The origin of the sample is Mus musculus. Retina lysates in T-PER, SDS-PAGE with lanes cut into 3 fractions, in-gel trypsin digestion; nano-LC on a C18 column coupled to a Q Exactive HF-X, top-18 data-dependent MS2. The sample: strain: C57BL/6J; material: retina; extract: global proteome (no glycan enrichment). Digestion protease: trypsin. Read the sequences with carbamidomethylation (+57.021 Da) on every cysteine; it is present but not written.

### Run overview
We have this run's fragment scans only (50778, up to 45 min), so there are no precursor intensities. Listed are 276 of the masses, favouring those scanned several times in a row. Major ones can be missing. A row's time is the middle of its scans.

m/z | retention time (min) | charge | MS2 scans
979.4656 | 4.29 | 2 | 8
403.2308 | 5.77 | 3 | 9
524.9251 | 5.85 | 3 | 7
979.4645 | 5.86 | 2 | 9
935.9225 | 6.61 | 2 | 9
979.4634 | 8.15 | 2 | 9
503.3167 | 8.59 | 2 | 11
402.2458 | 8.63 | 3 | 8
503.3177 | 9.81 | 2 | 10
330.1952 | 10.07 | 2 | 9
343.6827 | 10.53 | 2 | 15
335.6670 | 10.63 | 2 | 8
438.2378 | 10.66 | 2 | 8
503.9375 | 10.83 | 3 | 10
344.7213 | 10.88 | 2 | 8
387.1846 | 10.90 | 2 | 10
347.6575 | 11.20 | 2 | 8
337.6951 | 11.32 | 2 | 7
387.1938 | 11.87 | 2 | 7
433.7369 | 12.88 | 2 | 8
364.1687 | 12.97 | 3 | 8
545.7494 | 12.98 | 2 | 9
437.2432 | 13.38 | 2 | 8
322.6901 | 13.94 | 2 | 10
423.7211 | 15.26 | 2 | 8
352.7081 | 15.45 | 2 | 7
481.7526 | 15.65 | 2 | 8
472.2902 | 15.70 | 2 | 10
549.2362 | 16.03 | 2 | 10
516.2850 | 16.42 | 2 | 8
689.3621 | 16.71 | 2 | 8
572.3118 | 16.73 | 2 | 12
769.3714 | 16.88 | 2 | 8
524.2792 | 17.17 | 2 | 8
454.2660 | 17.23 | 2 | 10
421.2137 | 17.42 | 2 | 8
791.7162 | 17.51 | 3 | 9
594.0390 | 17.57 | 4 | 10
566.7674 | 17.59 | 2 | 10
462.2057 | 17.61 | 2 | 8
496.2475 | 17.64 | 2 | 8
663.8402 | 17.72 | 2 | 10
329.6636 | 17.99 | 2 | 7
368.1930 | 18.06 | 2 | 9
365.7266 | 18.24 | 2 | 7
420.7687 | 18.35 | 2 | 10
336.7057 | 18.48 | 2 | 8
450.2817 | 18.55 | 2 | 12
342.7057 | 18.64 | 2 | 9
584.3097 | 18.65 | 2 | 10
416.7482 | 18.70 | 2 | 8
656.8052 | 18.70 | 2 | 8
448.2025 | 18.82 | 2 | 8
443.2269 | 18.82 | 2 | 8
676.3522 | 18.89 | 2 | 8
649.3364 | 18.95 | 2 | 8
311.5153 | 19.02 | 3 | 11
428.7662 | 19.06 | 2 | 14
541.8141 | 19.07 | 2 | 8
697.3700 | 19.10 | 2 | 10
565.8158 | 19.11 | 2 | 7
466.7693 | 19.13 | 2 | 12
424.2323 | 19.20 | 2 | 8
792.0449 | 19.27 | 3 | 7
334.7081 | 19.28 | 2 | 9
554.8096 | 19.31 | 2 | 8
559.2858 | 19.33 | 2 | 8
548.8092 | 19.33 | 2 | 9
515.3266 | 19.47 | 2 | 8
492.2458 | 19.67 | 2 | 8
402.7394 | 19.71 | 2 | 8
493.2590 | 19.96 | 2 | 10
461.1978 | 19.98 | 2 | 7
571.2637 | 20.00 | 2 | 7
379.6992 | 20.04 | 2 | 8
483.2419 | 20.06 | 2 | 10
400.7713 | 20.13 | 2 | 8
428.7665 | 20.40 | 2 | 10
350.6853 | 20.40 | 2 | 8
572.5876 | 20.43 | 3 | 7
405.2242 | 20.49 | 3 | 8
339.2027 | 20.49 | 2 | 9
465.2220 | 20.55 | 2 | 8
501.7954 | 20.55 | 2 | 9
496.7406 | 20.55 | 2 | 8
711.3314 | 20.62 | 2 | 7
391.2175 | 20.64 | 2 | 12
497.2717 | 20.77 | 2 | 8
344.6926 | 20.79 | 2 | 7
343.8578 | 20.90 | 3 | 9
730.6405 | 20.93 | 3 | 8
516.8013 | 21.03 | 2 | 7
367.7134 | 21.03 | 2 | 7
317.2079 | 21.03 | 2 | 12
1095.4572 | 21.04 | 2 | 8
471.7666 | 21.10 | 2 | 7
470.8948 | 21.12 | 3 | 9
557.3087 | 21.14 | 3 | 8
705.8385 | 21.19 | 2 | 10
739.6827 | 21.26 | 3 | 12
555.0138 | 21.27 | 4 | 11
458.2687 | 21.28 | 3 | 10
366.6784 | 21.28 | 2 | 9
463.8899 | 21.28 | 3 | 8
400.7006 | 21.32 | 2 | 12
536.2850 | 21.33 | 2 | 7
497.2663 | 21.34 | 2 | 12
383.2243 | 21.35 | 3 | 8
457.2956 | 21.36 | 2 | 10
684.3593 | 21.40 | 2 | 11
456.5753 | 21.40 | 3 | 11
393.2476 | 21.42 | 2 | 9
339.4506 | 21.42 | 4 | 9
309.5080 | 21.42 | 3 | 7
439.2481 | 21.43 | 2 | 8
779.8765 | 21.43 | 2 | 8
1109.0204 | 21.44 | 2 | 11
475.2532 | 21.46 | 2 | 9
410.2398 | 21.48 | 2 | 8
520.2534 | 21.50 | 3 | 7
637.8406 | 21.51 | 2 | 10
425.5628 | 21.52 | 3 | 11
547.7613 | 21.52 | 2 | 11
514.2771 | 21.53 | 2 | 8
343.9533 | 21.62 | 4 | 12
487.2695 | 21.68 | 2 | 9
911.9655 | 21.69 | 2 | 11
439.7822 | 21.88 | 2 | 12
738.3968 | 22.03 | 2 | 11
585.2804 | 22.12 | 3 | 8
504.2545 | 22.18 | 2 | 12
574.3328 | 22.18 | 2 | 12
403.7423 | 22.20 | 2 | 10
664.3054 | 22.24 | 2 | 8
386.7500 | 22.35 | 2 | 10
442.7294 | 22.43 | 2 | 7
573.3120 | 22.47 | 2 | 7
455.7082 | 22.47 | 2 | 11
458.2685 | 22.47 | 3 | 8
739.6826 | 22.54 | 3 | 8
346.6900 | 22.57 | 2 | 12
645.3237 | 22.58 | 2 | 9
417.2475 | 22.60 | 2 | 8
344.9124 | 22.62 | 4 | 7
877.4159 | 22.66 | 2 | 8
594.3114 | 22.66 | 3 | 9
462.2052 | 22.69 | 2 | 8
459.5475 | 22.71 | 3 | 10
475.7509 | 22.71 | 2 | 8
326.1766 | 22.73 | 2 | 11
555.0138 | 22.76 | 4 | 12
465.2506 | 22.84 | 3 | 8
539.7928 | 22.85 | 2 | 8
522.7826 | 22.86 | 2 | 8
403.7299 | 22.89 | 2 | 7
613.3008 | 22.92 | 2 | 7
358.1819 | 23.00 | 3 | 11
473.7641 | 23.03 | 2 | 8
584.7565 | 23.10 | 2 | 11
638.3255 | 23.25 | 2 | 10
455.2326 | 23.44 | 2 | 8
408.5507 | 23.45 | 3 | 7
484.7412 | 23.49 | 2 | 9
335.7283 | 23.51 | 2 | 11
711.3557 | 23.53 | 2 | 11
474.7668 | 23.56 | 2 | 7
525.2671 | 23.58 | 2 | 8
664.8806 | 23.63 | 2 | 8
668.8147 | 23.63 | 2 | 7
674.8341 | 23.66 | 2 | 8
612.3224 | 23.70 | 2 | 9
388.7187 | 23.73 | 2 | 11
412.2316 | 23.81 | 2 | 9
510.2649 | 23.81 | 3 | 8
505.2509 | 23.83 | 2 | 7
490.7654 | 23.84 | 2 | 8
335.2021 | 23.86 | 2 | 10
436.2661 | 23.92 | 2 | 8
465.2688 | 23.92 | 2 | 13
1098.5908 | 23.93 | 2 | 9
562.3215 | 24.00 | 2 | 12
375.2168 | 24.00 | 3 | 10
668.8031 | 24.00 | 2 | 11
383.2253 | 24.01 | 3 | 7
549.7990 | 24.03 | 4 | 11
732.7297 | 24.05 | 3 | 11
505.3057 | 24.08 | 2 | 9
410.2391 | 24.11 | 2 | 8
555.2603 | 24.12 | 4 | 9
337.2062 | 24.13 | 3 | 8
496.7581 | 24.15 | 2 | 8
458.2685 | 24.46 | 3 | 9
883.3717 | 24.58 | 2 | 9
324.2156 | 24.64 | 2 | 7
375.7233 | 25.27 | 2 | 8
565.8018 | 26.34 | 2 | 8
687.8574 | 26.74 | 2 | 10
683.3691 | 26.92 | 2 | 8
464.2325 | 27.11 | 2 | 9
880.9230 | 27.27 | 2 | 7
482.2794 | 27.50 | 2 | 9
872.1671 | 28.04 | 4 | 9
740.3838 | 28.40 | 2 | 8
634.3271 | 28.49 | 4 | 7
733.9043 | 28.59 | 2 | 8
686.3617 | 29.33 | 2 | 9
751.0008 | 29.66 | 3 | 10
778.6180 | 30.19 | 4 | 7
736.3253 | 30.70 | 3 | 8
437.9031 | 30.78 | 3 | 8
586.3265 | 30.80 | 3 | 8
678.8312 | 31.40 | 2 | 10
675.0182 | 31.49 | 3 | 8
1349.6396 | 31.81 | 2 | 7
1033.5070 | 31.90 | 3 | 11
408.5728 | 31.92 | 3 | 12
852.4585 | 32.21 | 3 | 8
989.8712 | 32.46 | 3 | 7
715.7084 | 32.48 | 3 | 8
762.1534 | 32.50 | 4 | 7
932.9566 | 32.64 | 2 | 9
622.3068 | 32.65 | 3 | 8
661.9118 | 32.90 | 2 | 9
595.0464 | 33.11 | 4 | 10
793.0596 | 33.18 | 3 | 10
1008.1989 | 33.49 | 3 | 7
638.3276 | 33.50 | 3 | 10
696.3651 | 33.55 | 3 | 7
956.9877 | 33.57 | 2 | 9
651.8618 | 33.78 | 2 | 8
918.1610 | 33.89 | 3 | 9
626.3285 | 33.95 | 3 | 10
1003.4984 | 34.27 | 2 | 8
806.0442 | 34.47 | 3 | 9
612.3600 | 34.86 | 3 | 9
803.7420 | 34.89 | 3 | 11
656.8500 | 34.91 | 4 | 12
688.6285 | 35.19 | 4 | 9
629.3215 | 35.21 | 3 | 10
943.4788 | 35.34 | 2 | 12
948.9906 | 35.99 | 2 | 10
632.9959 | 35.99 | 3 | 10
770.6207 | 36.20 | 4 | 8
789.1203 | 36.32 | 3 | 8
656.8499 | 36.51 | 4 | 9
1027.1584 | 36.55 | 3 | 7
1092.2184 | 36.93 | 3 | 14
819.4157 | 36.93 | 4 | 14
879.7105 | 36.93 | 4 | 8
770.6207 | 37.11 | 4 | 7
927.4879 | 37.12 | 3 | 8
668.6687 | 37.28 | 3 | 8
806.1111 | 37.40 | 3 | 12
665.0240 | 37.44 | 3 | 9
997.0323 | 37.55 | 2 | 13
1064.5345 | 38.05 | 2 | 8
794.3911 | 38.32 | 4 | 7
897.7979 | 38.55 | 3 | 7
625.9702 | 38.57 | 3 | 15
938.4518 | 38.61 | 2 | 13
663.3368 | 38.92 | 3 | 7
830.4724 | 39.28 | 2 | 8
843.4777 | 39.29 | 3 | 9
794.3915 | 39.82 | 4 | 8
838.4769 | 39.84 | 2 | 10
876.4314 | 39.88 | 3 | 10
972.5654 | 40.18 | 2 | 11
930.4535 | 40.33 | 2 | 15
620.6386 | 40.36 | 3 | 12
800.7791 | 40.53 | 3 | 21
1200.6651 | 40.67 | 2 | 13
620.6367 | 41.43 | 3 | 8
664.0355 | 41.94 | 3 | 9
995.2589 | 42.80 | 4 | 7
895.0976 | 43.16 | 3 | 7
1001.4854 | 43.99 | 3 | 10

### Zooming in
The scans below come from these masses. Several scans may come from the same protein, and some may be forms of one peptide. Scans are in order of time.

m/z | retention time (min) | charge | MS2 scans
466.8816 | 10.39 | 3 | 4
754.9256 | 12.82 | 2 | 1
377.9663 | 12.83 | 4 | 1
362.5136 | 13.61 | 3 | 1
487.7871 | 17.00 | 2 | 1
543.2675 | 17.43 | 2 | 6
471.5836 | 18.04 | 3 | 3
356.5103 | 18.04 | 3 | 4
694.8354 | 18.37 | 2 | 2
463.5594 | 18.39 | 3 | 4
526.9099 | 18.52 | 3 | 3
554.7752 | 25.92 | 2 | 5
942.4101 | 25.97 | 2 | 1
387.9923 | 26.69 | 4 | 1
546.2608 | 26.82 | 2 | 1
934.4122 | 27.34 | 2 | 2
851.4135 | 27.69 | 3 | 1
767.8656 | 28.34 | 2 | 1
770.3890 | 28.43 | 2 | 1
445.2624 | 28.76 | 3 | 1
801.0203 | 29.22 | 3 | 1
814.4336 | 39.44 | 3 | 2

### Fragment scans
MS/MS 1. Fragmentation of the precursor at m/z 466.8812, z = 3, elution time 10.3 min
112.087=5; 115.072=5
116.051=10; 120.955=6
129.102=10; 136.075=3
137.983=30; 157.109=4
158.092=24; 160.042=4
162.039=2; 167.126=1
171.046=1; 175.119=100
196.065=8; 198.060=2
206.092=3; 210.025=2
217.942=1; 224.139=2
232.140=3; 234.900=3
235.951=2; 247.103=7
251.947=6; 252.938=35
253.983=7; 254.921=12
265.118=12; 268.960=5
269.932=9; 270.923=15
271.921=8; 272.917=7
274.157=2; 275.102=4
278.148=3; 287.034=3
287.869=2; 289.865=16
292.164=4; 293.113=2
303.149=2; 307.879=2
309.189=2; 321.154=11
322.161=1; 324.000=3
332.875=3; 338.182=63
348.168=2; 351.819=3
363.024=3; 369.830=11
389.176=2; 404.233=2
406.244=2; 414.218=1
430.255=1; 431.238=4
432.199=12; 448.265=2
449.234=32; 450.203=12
Labelled peaks: nothing assigned
ID: none found

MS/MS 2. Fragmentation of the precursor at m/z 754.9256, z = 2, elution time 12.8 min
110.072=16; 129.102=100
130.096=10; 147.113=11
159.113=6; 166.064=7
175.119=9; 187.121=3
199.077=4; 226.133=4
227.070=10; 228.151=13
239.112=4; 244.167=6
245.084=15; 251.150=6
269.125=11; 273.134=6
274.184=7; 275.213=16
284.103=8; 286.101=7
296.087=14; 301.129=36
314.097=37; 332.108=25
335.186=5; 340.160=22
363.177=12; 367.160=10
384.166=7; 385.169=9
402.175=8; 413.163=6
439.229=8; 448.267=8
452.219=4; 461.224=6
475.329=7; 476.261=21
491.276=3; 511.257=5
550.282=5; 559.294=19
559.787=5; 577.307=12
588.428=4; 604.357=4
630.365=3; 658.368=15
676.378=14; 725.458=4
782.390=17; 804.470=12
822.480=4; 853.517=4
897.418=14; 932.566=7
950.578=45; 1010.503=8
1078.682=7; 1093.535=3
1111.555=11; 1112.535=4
Labelled peaks:
* 147.11 = y_1 +K
* 275.21 = y_2 +K
* 475.33 = y_4 +TV
* 725.46 = y_6 +HL
* 853.52 = y_8 +GA
* 950.58 = y_9 +P
* 1078.68 = y_10 +K
* 332.11 = b_3 +EDS
* 461.22 = b_9(2+)
* 129.10 = y_1-H2O
* 932.57 = y_9-H2O
* 227.07 = b_2-H2O
* 314.10 = b_3-H2O
* 413.16 = b_4-H2O
* 452.22 = b_9-H2O(2+)
* 559.29 = b_11-H2O(2+)
* 559.79 = b_11-NH3(2+)
* 363.18 = internal-PGAH
* 476.26 = internal-PGAHL
* 577.31 = internal-PGAHLT
* 110.07 = imm(H)
ID: EDSVKPGAHLTVKK 99%
Source protein: Heterogeneous nuclear ribonucleoprotein A3 (Hnrnpa3, Q8BG05)

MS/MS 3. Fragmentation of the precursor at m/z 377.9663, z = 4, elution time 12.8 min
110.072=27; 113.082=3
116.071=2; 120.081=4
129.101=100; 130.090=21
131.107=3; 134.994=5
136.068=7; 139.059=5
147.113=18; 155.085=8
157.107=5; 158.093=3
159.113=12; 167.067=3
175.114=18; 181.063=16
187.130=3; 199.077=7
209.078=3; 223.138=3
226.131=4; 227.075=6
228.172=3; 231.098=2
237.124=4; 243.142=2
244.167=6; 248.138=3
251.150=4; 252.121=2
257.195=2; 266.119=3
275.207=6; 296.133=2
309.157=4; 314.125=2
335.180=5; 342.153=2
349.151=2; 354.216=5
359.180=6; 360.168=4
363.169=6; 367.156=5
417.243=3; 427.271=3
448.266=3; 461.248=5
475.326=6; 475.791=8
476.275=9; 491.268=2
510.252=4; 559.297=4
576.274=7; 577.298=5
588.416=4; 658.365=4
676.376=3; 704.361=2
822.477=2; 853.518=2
The same neutral mass as scan 2, at another charge and at about the same time. The peaks in common include scan 2's y_1, y_2, y_4 and y_8.
Labelled peaks:
* 147.11 = y_1 +K
* 275.21 = y_2 +K
* 475.33 = y_4 +TV
* 159.11 = y_4(3+)
* 588.42 = y_5 +L
* 853.52 = y_8 +GAH
* 427.27 = y_8(2+)
* 475.79 = y_9(2+) +P
* 129.10 = y_1-H2O
* 257.20 = y_2-H2O
* 110.07 = imm(H)
ID: EDSVKPGAHLTVKK 90%
Source protein: Heterogeneous nuclear ribonucleoprotein A3 (Hnrnpa3, Q8BG05)

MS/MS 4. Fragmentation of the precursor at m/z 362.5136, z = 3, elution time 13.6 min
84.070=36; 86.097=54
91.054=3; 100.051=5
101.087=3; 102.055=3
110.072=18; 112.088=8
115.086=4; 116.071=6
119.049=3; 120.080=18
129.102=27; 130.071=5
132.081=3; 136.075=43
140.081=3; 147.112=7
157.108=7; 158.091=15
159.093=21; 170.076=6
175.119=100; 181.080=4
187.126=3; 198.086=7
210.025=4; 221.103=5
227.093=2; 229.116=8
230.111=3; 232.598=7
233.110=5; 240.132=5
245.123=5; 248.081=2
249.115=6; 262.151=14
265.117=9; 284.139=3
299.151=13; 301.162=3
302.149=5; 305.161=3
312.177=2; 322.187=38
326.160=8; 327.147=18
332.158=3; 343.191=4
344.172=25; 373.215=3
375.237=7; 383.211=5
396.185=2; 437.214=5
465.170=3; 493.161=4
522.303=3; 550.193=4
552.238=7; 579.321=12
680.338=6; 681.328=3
Labelled peaks:
* 175.12 = y_1 +R
* 322.19 = y_2 +F
* 437.21 = y_3 +D
* 552.24 = y_4 +D
* 680.34 = y_5 +K
* 157.11 = y_1-H2O
* 158.09 = y_1-NH3
* 305.16 = y_2-NH3
* 332.16 = y_5-NH3(2+)
* 396.19 = y_6-H2O(2+)
* 86.10 = imm(L/I)
* 102.06 = imm(E)
* 112.09 = imm(R-NH3)
* 120.08 = imm(F)
* 136.08 = imm(Y)
ID: IYEKDDFR 99%
Source protein: Gamma-crystallin B (Crygb, P04344)

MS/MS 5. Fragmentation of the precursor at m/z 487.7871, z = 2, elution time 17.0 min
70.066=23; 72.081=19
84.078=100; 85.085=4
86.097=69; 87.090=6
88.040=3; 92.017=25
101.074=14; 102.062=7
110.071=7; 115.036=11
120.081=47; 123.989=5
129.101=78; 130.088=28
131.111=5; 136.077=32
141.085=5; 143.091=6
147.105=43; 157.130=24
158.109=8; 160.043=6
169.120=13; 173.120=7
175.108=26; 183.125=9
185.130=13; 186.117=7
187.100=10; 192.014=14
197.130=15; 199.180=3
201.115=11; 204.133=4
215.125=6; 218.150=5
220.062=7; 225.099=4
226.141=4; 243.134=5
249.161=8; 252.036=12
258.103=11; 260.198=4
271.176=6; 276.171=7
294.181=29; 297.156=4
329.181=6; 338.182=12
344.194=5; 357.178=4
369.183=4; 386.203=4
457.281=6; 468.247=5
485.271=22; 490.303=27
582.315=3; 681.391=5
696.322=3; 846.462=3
Labelled peaks:
* 294.18 = y_2 +FK
* 490.30 = y_4 +PV
* 846.46 = y_8
* 386.20 = b_4
* 485.27 = b_5 +V
* 582.32 = b_6 +P
* 681.39 = b_7 +V
* 129.10 = y_1-H2O
* 130.09 = y_1-NH3
* 276.17 = y_2-H2O
* 297.16 = b_3-H2O
* 369.18 = b_4-NH3
* 468.25 = b_5-NH3
* 344.19 = internal-PVF
* 357.18 = internal-GEAV
* 70.07 = imm(P)
* 72.08 = imm(V)
* 120.08 = imm(F)
ID: KGEAVPVFK 99%
Source protein: BBSome complex member BBS7 (Bbs7, Q8K2G4)

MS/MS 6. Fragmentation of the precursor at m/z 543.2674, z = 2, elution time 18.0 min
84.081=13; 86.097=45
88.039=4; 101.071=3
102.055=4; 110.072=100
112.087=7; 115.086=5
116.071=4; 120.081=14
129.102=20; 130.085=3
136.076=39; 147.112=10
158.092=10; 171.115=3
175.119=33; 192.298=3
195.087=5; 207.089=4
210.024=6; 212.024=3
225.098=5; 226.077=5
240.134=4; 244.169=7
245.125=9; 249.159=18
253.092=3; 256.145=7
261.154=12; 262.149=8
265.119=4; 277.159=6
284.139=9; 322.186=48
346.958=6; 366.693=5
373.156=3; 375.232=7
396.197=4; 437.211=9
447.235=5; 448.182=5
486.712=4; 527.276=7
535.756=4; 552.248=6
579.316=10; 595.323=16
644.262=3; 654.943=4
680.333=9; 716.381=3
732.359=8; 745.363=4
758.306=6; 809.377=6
Same neutral mass as scan 4, at another charge, but 4 min later. Shared peaks include scan 4's y_1, y_2, y_3, y_4 and y_5.
Labelled peaks:
* 175.12 = y_1 +R
* 322.19 = y_2 +F
* 437.21 = y_3 +D
* 552.25 = y_4 +D
* 680.33 = y_5 +K
* 809.38 = y_6 +E
* 277.16 = b_2 +IY
* 158.09 = y_1-NH3
* 249.16 = a_2
* 84.08 = imm(K-NH3)
* 86.10 = imm(L/I)
* 88.04 = imm(D)
* 102.06 = imm(E)
* 112.09 = imm(R-NH3)
* 120.08 = imm(F)
* 136.08 = imm(Y)
ID: IYEKDDFR 99%
Source protein: Gamma-crystallin B (Crygb, P04344)

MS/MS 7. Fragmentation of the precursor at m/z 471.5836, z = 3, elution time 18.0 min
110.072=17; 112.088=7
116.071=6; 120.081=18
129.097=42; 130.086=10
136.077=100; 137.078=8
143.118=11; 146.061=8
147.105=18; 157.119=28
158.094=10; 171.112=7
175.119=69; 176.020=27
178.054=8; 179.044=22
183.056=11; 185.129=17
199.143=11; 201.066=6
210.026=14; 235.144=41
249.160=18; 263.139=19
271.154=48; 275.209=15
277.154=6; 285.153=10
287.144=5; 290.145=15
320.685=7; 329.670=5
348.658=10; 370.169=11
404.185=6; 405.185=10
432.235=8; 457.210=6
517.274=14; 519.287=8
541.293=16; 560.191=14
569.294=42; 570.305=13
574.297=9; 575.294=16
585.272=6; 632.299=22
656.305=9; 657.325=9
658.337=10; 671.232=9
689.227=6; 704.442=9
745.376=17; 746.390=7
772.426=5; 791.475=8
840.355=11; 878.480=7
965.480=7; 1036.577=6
Labelled peaks:
* 175.12 = y_1 +R
* 290.15 = y_2 +D
* 632.30 = y_6
* 745.38 = y_7 +L
* 432.24 = b_3 +FRQ
* 569.29 = b_4 +H
* 285.15 = b_4(2+)
* 158.09 = y_1-NH3
* 370.17 = y_3-NH3
* 110.07 = imm(H)
* 112.09 = imm(R-NH3)
* 120.08 = imm(F)
ID: FRQHVLGTSPDR 98%
Source protein: Protein THEM6 (Them6, Q80ZW2)

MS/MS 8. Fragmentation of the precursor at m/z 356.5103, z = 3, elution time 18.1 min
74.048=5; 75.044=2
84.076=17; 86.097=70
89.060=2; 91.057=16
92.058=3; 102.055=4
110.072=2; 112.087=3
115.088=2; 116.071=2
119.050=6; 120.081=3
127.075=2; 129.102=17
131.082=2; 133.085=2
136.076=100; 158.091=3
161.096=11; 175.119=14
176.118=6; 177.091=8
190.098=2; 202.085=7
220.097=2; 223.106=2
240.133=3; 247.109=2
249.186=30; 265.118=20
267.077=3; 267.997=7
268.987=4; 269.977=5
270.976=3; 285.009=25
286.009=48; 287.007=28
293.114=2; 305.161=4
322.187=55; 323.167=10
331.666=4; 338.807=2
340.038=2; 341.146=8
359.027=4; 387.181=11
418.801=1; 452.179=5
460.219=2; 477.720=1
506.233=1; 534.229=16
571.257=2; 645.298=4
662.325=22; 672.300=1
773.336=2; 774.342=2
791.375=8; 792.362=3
Labelled peaks:
* 175.12 = y_1 +R
* 322.19 = y_2 +F
* 534.23 = y_4 +D(-h2o)D
* 662.33 = y_5 +K
* 331.67 = y_5(2+)
* 477.72 = y_7(2+) +YE
* 158.09 = y_1-NH3
* 305.16 = y_2-NH3
* 645.30 = y_5-NH3
* 774.34 = y_6-NH3
* 387.18 = y_6-H2O(2+)
* 265.12 = internal-YE-CO
* 293.11 = internal-YE
* 341.15 = internal-KD(-h2o)D
* 86.10 = imm(L/I)
* 102.06 = imm(E)
* 112.09 = imm(R-NH3)
* 120.08 = imm(F)
* 136.08 = imm(Y)
ID: IYEKD(-h2o)DFR 45%; else IYEKDD(-h2o)FR 45%
Source protein: Gamma-crystallin B (Crygb, P04344)

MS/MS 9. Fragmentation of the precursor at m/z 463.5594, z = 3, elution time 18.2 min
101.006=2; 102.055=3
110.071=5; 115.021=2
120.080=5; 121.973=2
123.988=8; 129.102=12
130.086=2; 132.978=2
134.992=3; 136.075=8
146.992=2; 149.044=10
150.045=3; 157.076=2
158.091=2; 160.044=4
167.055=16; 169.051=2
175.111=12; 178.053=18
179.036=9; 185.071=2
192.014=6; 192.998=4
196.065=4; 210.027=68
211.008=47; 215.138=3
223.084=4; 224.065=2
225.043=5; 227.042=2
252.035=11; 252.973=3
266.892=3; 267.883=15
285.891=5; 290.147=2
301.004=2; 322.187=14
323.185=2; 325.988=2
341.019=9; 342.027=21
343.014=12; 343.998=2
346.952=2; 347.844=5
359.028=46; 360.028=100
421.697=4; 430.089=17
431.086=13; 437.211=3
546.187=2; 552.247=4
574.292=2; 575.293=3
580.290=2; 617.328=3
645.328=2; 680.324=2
Against scan 6, this peptide measures about 303.14 Da heavier. Shared peaks include scan 6's y_2, y_3, y_4 and y_5. Moved by the same mass: scan 6's b_2 to 580.29 (b_4 here).
Labelled peaks:
* 322.19 = y_2 +FR
* 437.21 = y_3 +D
* 552.25 = y_4 +D
* 680.32 = y_5 +K
* 580.29 = b_4
* 158.09 = y_1-NH3
* 102.06 = imm(E)
* 120.08 = imm(F)
* 136.08 = imm(Y)
ID: M(ox)RIYEKDDFR 90%
Source protein: Gamma-crystallin B (Crygb, P04344)

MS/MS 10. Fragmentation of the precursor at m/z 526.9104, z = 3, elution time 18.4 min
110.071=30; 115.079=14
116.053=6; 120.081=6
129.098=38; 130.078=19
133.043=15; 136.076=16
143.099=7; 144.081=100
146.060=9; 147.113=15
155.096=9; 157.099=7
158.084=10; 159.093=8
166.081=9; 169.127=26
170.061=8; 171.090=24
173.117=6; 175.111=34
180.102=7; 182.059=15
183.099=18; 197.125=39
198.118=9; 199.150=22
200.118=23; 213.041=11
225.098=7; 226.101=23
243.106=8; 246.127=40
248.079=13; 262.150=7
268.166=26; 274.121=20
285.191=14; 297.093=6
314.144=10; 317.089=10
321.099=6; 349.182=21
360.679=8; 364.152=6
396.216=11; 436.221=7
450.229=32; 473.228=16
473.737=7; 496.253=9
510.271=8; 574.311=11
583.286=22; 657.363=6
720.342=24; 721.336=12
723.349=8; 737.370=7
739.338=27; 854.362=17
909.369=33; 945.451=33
Labelled peaks:
* 496.25 = y_4
* 583.29 = y_5 +S
* 720.34 = y_6 +H
* 360.68 = y_6(2+)
* 945.45 = y_8 +PQ
* 473.23 = y_8(2+)
* 110.07 = imm(H)
* 133.04 = imm(C(cam))
* 136.08 = imm(Y)
ID: SCCLIPQHSGTYR 90%
Source protein: Gamma-crystallin B (Crygb, P04344)

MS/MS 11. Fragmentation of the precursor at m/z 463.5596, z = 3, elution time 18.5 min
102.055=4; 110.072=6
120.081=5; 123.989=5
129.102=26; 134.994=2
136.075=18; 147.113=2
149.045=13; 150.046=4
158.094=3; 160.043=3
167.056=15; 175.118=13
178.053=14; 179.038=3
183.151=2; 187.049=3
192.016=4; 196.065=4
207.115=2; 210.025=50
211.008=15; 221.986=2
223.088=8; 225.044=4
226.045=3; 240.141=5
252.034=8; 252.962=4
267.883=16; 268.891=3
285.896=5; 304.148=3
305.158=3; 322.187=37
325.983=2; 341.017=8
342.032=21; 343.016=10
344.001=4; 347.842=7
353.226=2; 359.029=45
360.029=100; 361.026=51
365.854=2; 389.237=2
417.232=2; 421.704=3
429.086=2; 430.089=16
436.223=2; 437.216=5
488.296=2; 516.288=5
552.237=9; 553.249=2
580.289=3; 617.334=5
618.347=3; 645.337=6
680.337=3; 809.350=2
Same precursor as scan 9 and at about the same time. The peaks in common include scan 9's b_4, y_2, y_3, y_4 and y_5.
Labelled peaks:
* 175.12 = y_1 +R
* 322.19 = y_2 +F
* 437.22 = y_3 +D
* 552.24 = y_4 +D
* 680.34 = y_5 +K
* 304.15 = b_2 +M(ox)R
* 417.23 = b_3 +I
* 580.29 = b_4 +Y
* 158.09 = y_1-NH3
* 305.16 = y_2-NH3
* 645.34 = b_5-CH4SO
* 389.24 = a_3
* 102.06 = imm(E)
* 120.08 = imm(F)
* 136.08 = imm(Y)
ID: M(ox)RIYEKDDFR 99%
Source protein: Gamma-crystallin B (Crygb, P04344)

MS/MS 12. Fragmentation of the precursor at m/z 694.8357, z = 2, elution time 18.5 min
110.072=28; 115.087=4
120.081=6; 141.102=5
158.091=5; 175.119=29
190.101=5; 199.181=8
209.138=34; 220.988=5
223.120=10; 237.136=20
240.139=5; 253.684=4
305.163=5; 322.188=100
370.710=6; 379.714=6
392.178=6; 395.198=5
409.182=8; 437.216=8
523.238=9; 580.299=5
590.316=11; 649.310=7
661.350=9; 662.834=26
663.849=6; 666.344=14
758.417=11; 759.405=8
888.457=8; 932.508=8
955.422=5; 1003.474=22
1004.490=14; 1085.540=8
Same neutral mass as scan 11, at another charge and at about the same time. The peaks in common include scan 11's b_4, y_1, y_2 and y_3.
Labelled peaks:
* 175.12 = y_1 +R
* 322.19 = y_2 +F
* 437.22 = y_3 +D
* 1085.54 = y_8
* 580.30 = b_4
* 158.09 = y_1-NH3
* 305.16 = y_2-NH3
* 955.42 = y_7-NH3
* 888.46 = b_7-CH4SO
* 662.83 = parent-CH4SO(2+)
* 120.08 = imm(F)
ID: M(ox)RIYEKDDFR 99%
Source protein: Gamma-crystallin B (Crygb, P04344)

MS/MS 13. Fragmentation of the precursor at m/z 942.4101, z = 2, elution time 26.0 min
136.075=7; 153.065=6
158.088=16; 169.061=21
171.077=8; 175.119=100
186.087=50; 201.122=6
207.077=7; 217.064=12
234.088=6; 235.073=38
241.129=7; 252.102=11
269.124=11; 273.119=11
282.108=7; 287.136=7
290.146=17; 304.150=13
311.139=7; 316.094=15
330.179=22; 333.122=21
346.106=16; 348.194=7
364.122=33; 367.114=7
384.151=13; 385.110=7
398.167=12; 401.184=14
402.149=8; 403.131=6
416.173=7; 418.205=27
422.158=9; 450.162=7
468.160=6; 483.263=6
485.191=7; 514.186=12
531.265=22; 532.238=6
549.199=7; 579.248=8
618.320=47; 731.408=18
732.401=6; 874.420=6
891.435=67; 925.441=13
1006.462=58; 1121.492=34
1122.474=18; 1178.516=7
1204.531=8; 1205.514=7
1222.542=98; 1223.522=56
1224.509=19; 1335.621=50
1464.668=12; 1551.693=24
Labelled peaks:
* 175.12 = y_1 +R
* 290.15 = y_2 +D
* 418.21 = y_3 +Q
* 618.32 = y_5 +SL
* 731.41 = y_6 +L
* 891.44 = y_7 +C
* 1006.46 = y_8 +D
* 1121.49 = y_9 +D
* 1222.54 = y_10 +T
* 1335.62 = y_11 +I
* 1464.67 = y_12 +E
* 1551.69 = y_13 +S
* 186.09 = b_2 +GQ
* 333.12 = b_3 +M(ox)
* 549.20 = b_5 +SE
* 273.12 = y_2-NH3
* 1204.53 = y_10-H2O
* 1205.51 = y_10-NH3
* 169.06 = b_2-NH3
* 269.12 = b_3-CH4SO
* 316.09 = b_3-NH3
* 403.13 = b_4-NH3
* 201.12 = internal-LS
* 217.06 = internal-M(ox)S-H2O
* 235.07 = internal-M(ox)S
ID: GQM(ox)SEITDDCLSLQDR 99%
Source protein: Gamma-crystallin B (Crygb, P04344)

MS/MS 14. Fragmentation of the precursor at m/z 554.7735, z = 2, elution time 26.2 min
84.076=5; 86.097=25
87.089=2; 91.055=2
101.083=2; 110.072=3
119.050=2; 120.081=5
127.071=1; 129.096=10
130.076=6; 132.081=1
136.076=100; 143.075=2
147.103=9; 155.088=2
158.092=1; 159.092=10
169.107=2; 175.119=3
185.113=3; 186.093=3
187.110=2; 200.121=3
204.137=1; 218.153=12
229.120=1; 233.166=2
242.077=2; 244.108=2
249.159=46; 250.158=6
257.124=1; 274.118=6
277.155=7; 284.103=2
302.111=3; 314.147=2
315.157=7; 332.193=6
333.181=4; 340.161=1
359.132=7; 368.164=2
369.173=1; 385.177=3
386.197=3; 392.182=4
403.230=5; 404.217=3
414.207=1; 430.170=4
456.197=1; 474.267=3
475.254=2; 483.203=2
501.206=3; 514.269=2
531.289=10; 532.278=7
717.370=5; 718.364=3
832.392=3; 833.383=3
Labelled peaks:
* 218.15 = y_2 +AK
* 332.19 = y_3 +N
* 403.23 = y_4 +A
* 474.27 = y_5 +A
* 531.29 = y_6 +G
* 717.37 = y_7 +W
* 832.39 = y_8 +D
* 277.16 = b_2 +YL
* 392.18 = b_3 +D
* 249.16 = a_2
* 229.12 = internal-LD
* 244.11 = internal-WG
* 257.12 = internal-AAN
* 274.12 = internal-DW-CO
* 302.11 = internal-DW
* 314.15 = internal-GAAN
* 430.17 = internal-DWGA
* 86.10 = imm(L/I)
* 136.08 = imm(Y)
* 159.09 = imm(W)
ID: YLDWGAANAK 99%
Source protein: Gamma-crystallin B (Crygb, P04344)

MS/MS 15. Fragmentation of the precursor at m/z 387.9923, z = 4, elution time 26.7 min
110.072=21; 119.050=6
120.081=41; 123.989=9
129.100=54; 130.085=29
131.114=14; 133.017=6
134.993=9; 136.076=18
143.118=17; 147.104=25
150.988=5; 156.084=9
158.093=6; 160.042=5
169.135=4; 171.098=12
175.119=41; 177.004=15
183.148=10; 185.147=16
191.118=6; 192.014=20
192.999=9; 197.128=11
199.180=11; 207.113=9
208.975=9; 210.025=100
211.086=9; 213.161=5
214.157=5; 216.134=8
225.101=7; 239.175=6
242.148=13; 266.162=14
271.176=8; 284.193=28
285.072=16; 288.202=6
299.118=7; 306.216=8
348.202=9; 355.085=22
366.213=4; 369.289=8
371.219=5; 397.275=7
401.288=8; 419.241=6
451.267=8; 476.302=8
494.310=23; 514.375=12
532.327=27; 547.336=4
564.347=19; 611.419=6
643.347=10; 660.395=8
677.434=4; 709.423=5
Labelled peaks:
* 494.31 = y_4
* 709.42 = y_6 +SK
* 284.19 = b_3 +LGL
* 397.28 = b_4 +I
* 130.09 = y_1-NH3
* 266.16 = y_2-H2O
* 476.30 = y_4-H2O
* 143.12 = a_2
* 110.07 = imm(H)
ID: LGLIQITTSKPIHK 90%
Source protein: BBSome complex member BBS7 (Bbs7, Q8K2G4)

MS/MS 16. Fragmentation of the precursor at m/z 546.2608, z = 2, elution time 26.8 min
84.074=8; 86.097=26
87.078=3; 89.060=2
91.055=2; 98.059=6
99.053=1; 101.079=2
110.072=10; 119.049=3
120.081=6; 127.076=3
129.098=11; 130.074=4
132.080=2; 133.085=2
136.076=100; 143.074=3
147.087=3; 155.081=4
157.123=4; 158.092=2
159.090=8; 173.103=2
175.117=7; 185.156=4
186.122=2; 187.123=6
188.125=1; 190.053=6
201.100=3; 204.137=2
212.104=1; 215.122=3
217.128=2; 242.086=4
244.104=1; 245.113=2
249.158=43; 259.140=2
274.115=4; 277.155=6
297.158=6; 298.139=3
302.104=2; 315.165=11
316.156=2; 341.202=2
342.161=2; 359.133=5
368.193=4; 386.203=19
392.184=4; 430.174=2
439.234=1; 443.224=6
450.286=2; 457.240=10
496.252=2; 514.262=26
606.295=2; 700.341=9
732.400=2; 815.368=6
Compared with scan 14, this peptide measures about 17.03 Da lighter. Shared peaks include scan 14's b_2 and b_3. Shifted by that mass: scan 14's y_3 to 315.17, y_4 to 386.20, y_5 to 457.24, y_6 to 514.26, y_7 to 700.34.
Labelled peaks:
* 315.17 = y_3 +N(-nh3)AK
* 386.20 = y_4 +A
* 457.24 = y_5 +A
* 514.26 = y_6 +G
* 700.34 = y_7 +W
* 815.37 = y_8 +D
* 277.16 = b_2 +YL
* 392.18 = b_3 +D
* 297.16 = y_3-H2O
* 298.14 = y_3-NH3
* 368.19 = y_4-H2O
* 342.16 = y_7-NH3(2+)
* 249.16 = a_2
* 359.13 = internal-DWG
* 430.17 = internal-DWGA
* 86.10 = imm(L/I)
* 136.08 = imm(Y)
* 159.09 = imm(W)
ID: YLDWGAAN(-nh3)AK 70%; else something unlisted 30%
Source protein: Gamma-crystallin B (Crygb, P04344), if the peptide is right

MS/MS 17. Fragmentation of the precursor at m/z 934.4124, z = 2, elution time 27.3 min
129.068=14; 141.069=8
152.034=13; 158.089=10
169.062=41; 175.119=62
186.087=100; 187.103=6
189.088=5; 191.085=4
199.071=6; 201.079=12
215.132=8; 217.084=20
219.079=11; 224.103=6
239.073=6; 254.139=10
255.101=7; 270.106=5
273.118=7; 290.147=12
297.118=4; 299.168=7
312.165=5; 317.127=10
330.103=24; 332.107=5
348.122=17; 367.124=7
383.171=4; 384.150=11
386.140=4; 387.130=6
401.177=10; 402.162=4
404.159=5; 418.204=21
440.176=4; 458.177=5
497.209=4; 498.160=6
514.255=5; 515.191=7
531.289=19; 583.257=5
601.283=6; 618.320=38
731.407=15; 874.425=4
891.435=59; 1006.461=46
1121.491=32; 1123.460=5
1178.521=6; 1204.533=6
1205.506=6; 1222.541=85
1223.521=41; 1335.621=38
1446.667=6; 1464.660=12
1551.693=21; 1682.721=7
Against scan 13, this peptide measures about 16.00 Da lighter. The peaks in common include that scan's y_6, y_7, y_8, y_9, y_10, y_11, y_12 and y_13. Moved by the same mass: scan 13's b_3 to 317.13.
Labelled peaks:
* 175.12 = y_1 +R
* 290.15 = y_2 +D
* 418.20 = y_3 +Q
* 531.29 = y_4 +L
* 618.32 = y_5 +S
* 731.41 = y_6 +L
* 891.44 = y_7 +C
* 1006.46 = y_8 +D
* 1121.49 = y_9 +D
* 1222.54 = y_10 +T
* 1335.62 = y_11 +I
* 1464.66 = y_12 +E
* 1551.69 = y_13 +S
* 1682.72 = y_14 +M
* 186.09 = b_2 +GQ
* 317.13 = b_3 +M
* 404.16 = b_4 +S
* 273.12 = y_2-NH3
* 401.18 = y_3-NH3
* 1204.53 = y_10-H2O
* 1205.51 = y_10-NH3
* 169.06 = b_2-NH3
* 387.13 = b_4-NH3
* 515.19 = b_5-H2O
* 191.09 = internal-MS-CO
* 219.08 = internal-MS
* 332.11 = internal-TDD
* 348.12 = internal-MSE
ID: GQMSEITDDCLSLQDR 99%
Source protein: Gamma-crystallin B (Crygb, P04344)

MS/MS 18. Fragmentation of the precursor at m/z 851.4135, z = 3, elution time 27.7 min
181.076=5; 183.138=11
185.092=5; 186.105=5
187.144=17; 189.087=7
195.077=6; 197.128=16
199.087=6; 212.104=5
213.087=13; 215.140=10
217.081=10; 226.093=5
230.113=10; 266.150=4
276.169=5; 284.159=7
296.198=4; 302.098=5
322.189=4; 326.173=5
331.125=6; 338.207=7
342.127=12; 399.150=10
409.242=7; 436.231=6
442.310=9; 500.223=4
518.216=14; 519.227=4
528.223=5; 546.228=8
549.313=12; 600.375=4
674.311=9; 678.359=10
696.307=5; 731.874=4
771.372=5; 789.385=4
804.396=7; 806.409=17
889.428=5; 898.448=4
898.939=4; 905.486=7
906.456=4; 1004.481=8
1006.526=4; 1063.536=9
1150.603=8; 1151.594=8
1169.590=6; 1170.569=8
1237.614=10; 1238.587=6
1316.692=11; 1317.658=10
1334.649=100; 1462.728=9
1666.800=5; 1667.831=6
Labelled peaks:
* 322.19 = y_2 +FR
* 436.23 = y_3 +N
* 549.31 = y_4 +L
* 678.36 = y_5 +E
* 806.41 = y_6 +Q
* 905.49 = y_7 +V
* 1006.53 = y_8 +T
* 1063.54 = y_9 +G
* 1150.60 = y_10 +S
* 1237.61 = y_11 +S
* 1334.65 = y_12 +P
* 731.87 = y_13(2+) +K
* 898.45 = y_16(2+) +EGF
* 1004.48 = y_18(2+) +PD
* 215.14 = b_2 +IT
* 789.39 = y_6-NH3
* 1317.66 = y_12-NH3
* 197.13 = b_2-H2O
* 284.16 = b_3-H2O
* 528.22 = b_5-NH3
* 187.14 = a_2
* 185.09 = internal-PS
* 189.09 = internal-TS
* 212.10 = internal-NP
* 213.09 = internal-PD
* 217.08 = internal-SE
* 276.17 = internal-FK
* 302.10 = internal-DEG
* 331.13 = internal-SEN
* 342.13 = internal-PDE
* 399.15 = internal-PDEG
* 674.31 = internal-PDEGFK
ID: ITSENPDEGFKPSSGTVQELNFR 99%
Source protein: Acetyl-CoA carboxylase 1 (Acaca, Q5SWU9) (or a close relative)

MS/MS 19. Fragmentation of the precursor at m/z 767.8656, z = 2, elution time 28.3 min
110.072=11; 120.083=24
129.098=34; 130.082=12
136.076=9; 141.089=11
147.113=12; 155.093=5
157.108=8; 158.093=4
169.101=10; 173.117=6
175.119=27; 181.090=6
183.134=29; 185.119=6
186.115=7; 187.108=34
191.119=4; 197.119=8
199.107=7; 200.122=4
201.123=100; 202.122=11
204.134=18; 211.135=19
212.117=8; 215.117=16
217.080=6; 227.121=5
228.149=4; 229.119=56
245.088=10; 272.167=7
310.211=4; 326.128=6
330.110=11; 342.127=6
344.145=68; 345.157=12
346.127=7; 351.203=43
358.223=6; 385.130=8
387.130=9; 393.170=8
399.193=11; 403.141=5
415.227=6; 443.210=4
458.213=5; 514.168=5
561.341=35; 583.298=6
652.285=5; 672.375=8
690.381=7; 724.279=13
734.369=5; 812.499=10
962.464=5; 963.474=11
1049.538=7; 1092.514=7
Labelled peaks:
* 147.11 = y_1 +K
* 204.13 = y_2 +G
* 351.20 = y_3 +F
* 561.34 = y_5 +PI
* 690.38 = y_6 +E
* 963.47 = y_9 +GTD
* 1092.51 = y_10 +E
* 229.12 = b_2 +DL
* 344.15 = b_3 +D
* 443.21 = b_4 +V
* 187.11 = y_2-NH3
* 672.38 = y_6-H2O
* 201.12 = a_2
* 217.08 = internal-TD
* 342.13 = internal-DEP
* 346.13 = internal-TDE
* 120.08 = imm(F)
ID: DLDVEGTDEPIFGK 99%
Source protein: Exosome RNA helicase MTR4 (Mtrex, Q9CZU3)

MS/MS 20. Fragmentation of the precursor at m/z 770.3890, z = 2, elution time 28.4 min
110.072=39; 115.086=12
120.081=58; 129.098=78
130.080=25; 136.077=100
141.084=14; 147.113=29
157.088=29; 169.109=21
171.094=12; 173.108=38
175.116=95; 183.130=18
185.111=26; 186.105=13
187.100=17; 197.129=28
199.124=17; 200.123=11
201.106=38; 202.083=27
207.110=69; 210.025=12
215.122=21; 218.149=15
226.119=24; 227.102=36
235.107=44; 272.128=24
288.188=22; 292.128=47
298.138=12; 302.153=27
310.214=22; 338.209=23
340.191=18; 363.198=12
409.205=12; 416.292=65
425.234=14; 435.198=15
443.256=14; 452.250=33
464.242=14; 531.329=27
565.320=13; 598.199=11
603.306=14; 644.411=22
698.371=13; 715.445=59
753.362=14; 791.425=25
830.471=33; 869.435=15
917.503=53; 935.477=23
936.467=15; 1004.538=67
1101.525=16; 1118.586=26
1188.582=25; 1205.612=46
Labelled peaks:
* 147.11 = y_1 +K
* 218.15 = y_2 +A
* 452.25 = y_4 +SF
* 791.43 = y_7 +PEI
* 935.48 = y_9 +GS
* 235.11 = b_2 +AY
* 292.13 = b_3 +G
* 207.11 = a_2
* 120.08 = imm(F)
* 136.08 = imm(Y)
ID: AYGVDVGSPEISFAK 99%
Source protein: FRY like transcription coactivator (Fryl, F8VQ05)

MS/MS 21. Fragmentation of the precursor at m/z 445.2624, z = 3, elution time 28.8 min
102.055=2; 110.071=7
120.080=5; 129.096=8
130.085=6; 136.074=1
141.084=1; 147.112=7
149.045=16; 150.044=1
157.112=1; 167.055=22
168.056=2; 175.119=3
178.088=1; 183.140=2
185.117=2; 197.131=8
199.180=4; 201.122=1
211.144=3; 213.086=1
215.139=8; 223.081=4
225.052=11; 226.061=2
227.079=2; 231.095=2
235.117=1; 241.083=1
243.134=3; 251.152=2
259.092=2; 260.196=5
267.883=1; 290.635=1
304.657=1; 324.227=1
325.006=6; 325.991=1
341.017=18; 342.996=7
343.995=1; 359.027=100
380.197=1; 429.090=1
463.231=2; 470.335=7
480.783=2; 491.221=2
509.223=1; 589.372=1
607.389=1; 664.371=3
Labelled peaks:
* 147.11 = y_1 +K
* 260.20 = y_2 +I
* 470.34 = y_4 +PI
* 607.39 = y_5 +H
* 243.13 = b_2 +EL
* 130.09 = y_1-NH3
* 480.78 = y_8-H2O(2+)
* 102.06 = a_1
* 215.14 = a_2
* 110.07 = imm(H)
ID: ELIEELHPIIK 99%
Source protein: FRY like transcription coactivator (Fryl, F8VQ05)

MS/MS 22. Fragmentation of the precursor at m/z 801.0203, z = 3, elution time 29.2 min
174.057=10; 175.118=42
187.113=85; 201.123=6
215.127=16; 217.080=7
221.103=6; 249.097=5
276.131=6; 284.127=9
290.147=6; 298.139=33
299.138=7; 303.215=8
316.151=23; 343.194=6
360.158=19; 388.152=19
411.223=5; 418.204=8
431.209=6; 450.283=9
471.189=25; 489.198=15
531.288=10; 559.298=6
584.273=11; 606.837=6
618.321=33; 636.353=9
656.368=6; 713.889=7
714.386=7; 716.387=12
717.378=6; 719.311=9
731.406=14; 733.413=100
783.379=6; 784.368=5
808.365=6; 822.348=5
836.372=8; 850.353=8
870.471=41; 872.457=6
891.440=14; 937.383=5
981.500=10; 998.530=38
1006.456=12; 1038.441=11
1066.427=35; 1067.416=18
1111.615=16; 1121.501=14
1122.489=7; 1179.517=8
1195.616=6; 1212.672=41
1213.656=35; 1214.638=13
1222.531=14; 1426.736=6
Compared with scan 17, the neutral mass is about 533.23 Da heavier. The peaks in common include scan 17's y_3, y_4, y_5, y_6, y_7, y_8, y_9 and y_10. Moved by the same mass: scan 17's b_2 to 719.31 (b_6 here), b_3 to 850.35 (b_7 here), b_4 to 937.38 (b_8 here).
Labelled peaks:
* 175.12 = y_1 +R
* 290.15 = y_2 +D
* 418.20 = y_3 +Q
* 531.29 = y_4 +L
* 618.32 = y_5 +S
* 731.41 = y_6 +L
* 891.44 = y_7 +C
* 1006.46 = y_8 +D
* 1121.50 = y_9 +D
* 1222.53 = y_10 +T
* 719.31 = b_6
* 360.16 = b_6(2+)
* 850.35 = b_7 +M
* 937.38 = b_8 +S
* 1066.43 = b_9 +E
* 1179.52 = b_10 +I
* 714.39 = y_6-NH3
ID: DDFRGQMSEITDDCLSLQDR 99%
Source protein: Gamma-crystallin B (Crygb, P04344)

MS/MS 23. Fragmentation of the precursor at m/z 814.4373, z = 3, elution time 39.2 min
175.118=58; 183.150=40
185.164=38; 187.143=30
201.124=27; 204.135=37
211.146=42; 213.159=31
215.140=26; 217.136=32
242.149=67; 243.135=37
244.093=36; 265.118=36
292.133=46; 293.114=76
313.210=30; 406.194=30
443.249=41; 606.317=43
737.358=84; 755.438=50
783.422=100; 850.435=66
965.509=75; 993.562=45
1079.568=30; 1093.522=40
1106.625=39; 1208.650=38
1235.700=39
Labelled peaks:
* 175.12 = y_1 +R
* 606.32 = y_6
* 737.36 = y_7 +M
* 850.44 = y_8 +I
* 1093.52 = y_10 +QD
* 215.14 = b_2 +TL
* 783.42 = b_7
* 993.56 = b_9 +PL
* 1235.70 = b_11 +LE
* 187.14 = a_2
* 755.44 = a_7
ID: TLRDPSLPLLELQDIMTSVSGR 90%
Source protein: Acetyl-CoA carboxylase 1 (Acaca, Q5SWU9)

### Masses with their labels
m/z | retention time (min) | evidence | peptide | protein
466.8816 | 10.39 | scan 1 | unassigned | -
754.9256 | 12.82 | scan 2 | EDSVKPGAHLTVKK | Hnrnpa3
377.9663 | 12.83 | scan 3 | EDSVKPGAHLTVKK | Hnrnpa3
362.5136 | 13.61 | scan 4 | IYEKDDFR | Crygb
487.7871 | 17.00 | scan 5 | KGEAVPVFK | Bbs7
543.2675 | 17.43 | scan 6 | IYEKDDFR | Crygb
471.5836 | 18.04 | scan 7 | FRQHVLGTSPDR | Them6
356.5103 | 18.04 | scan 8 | IYEKD(-h2o)DFR (site uncertain) | Crygb
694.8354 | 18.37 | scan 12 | M(ox)RIYEKDDFR | Crygb
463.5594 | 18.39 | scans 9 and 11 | M(ox)RIYEKDDFR | Crygb
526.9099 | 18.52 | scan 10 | SCCLIPQHSGTYR | Crygb
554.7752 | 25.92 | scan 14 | YLDWGAANAK | Crygb
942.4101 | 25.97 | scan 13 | GQM(ox)SEITDDCLSLQDR | Crygb
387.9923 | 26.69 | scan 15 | LGLIQITTSKPIHK | Bbs7
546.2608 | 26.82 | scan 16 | YLDWGAAN(-nh3)AK (uncertain) | Crygb, if the peptide is right
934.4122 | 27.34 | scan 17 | GQMSEITDDCLSLQDR | Crygb
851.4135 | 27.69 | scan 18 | ITSENPDEGFKPSSGTVQELNFR | Acaca (or a close relative)
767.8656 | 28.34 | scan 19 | DLDVEGTDEPIFGK | Mtrex
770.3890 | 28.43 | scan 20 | AYGVDVGSPEISFAK | Fryl
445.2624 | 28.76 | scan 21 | ELIEELHPIIK | Fryl
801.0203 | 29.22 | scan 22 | DDFRGQMSEITDDCLSLQDR | Crygb
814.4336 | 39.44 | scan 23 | TLRDPSLPLLELQDIMTSVSGR | Acaca

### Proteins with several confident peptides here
- Scans 4, 6, 8, 9, 10, 11, 12, 13, 14, 17 and 22: 6 peptides of Gamma-crystallin B (Crygb, P04344). These scans cover residues 78-116 and 155-164 of its 175 residues. Scan 16 may belong here too.
- Scans 5 and 15: 2 peptides of BBSome complex member BBS7 (Bbs7, Q8K2G4). These scans cover residues 51-59 and 216-229 of its 715 residues.
- Scans 18 and 23: 2 peptides of Acetyl-CoA carboxylase 1 (Acaca, Q5SWU9). These scans cover residues 509-531 and 887-908 of its 2345 residues. 1 of the peptides could also come from a close relative.
- Scans 20 and 21: 2 peptides of FRY like transcription coactivator (Fryl, F8VQ05). These scans cover residues 951-961 and 2266-2280 of its 3007 residues.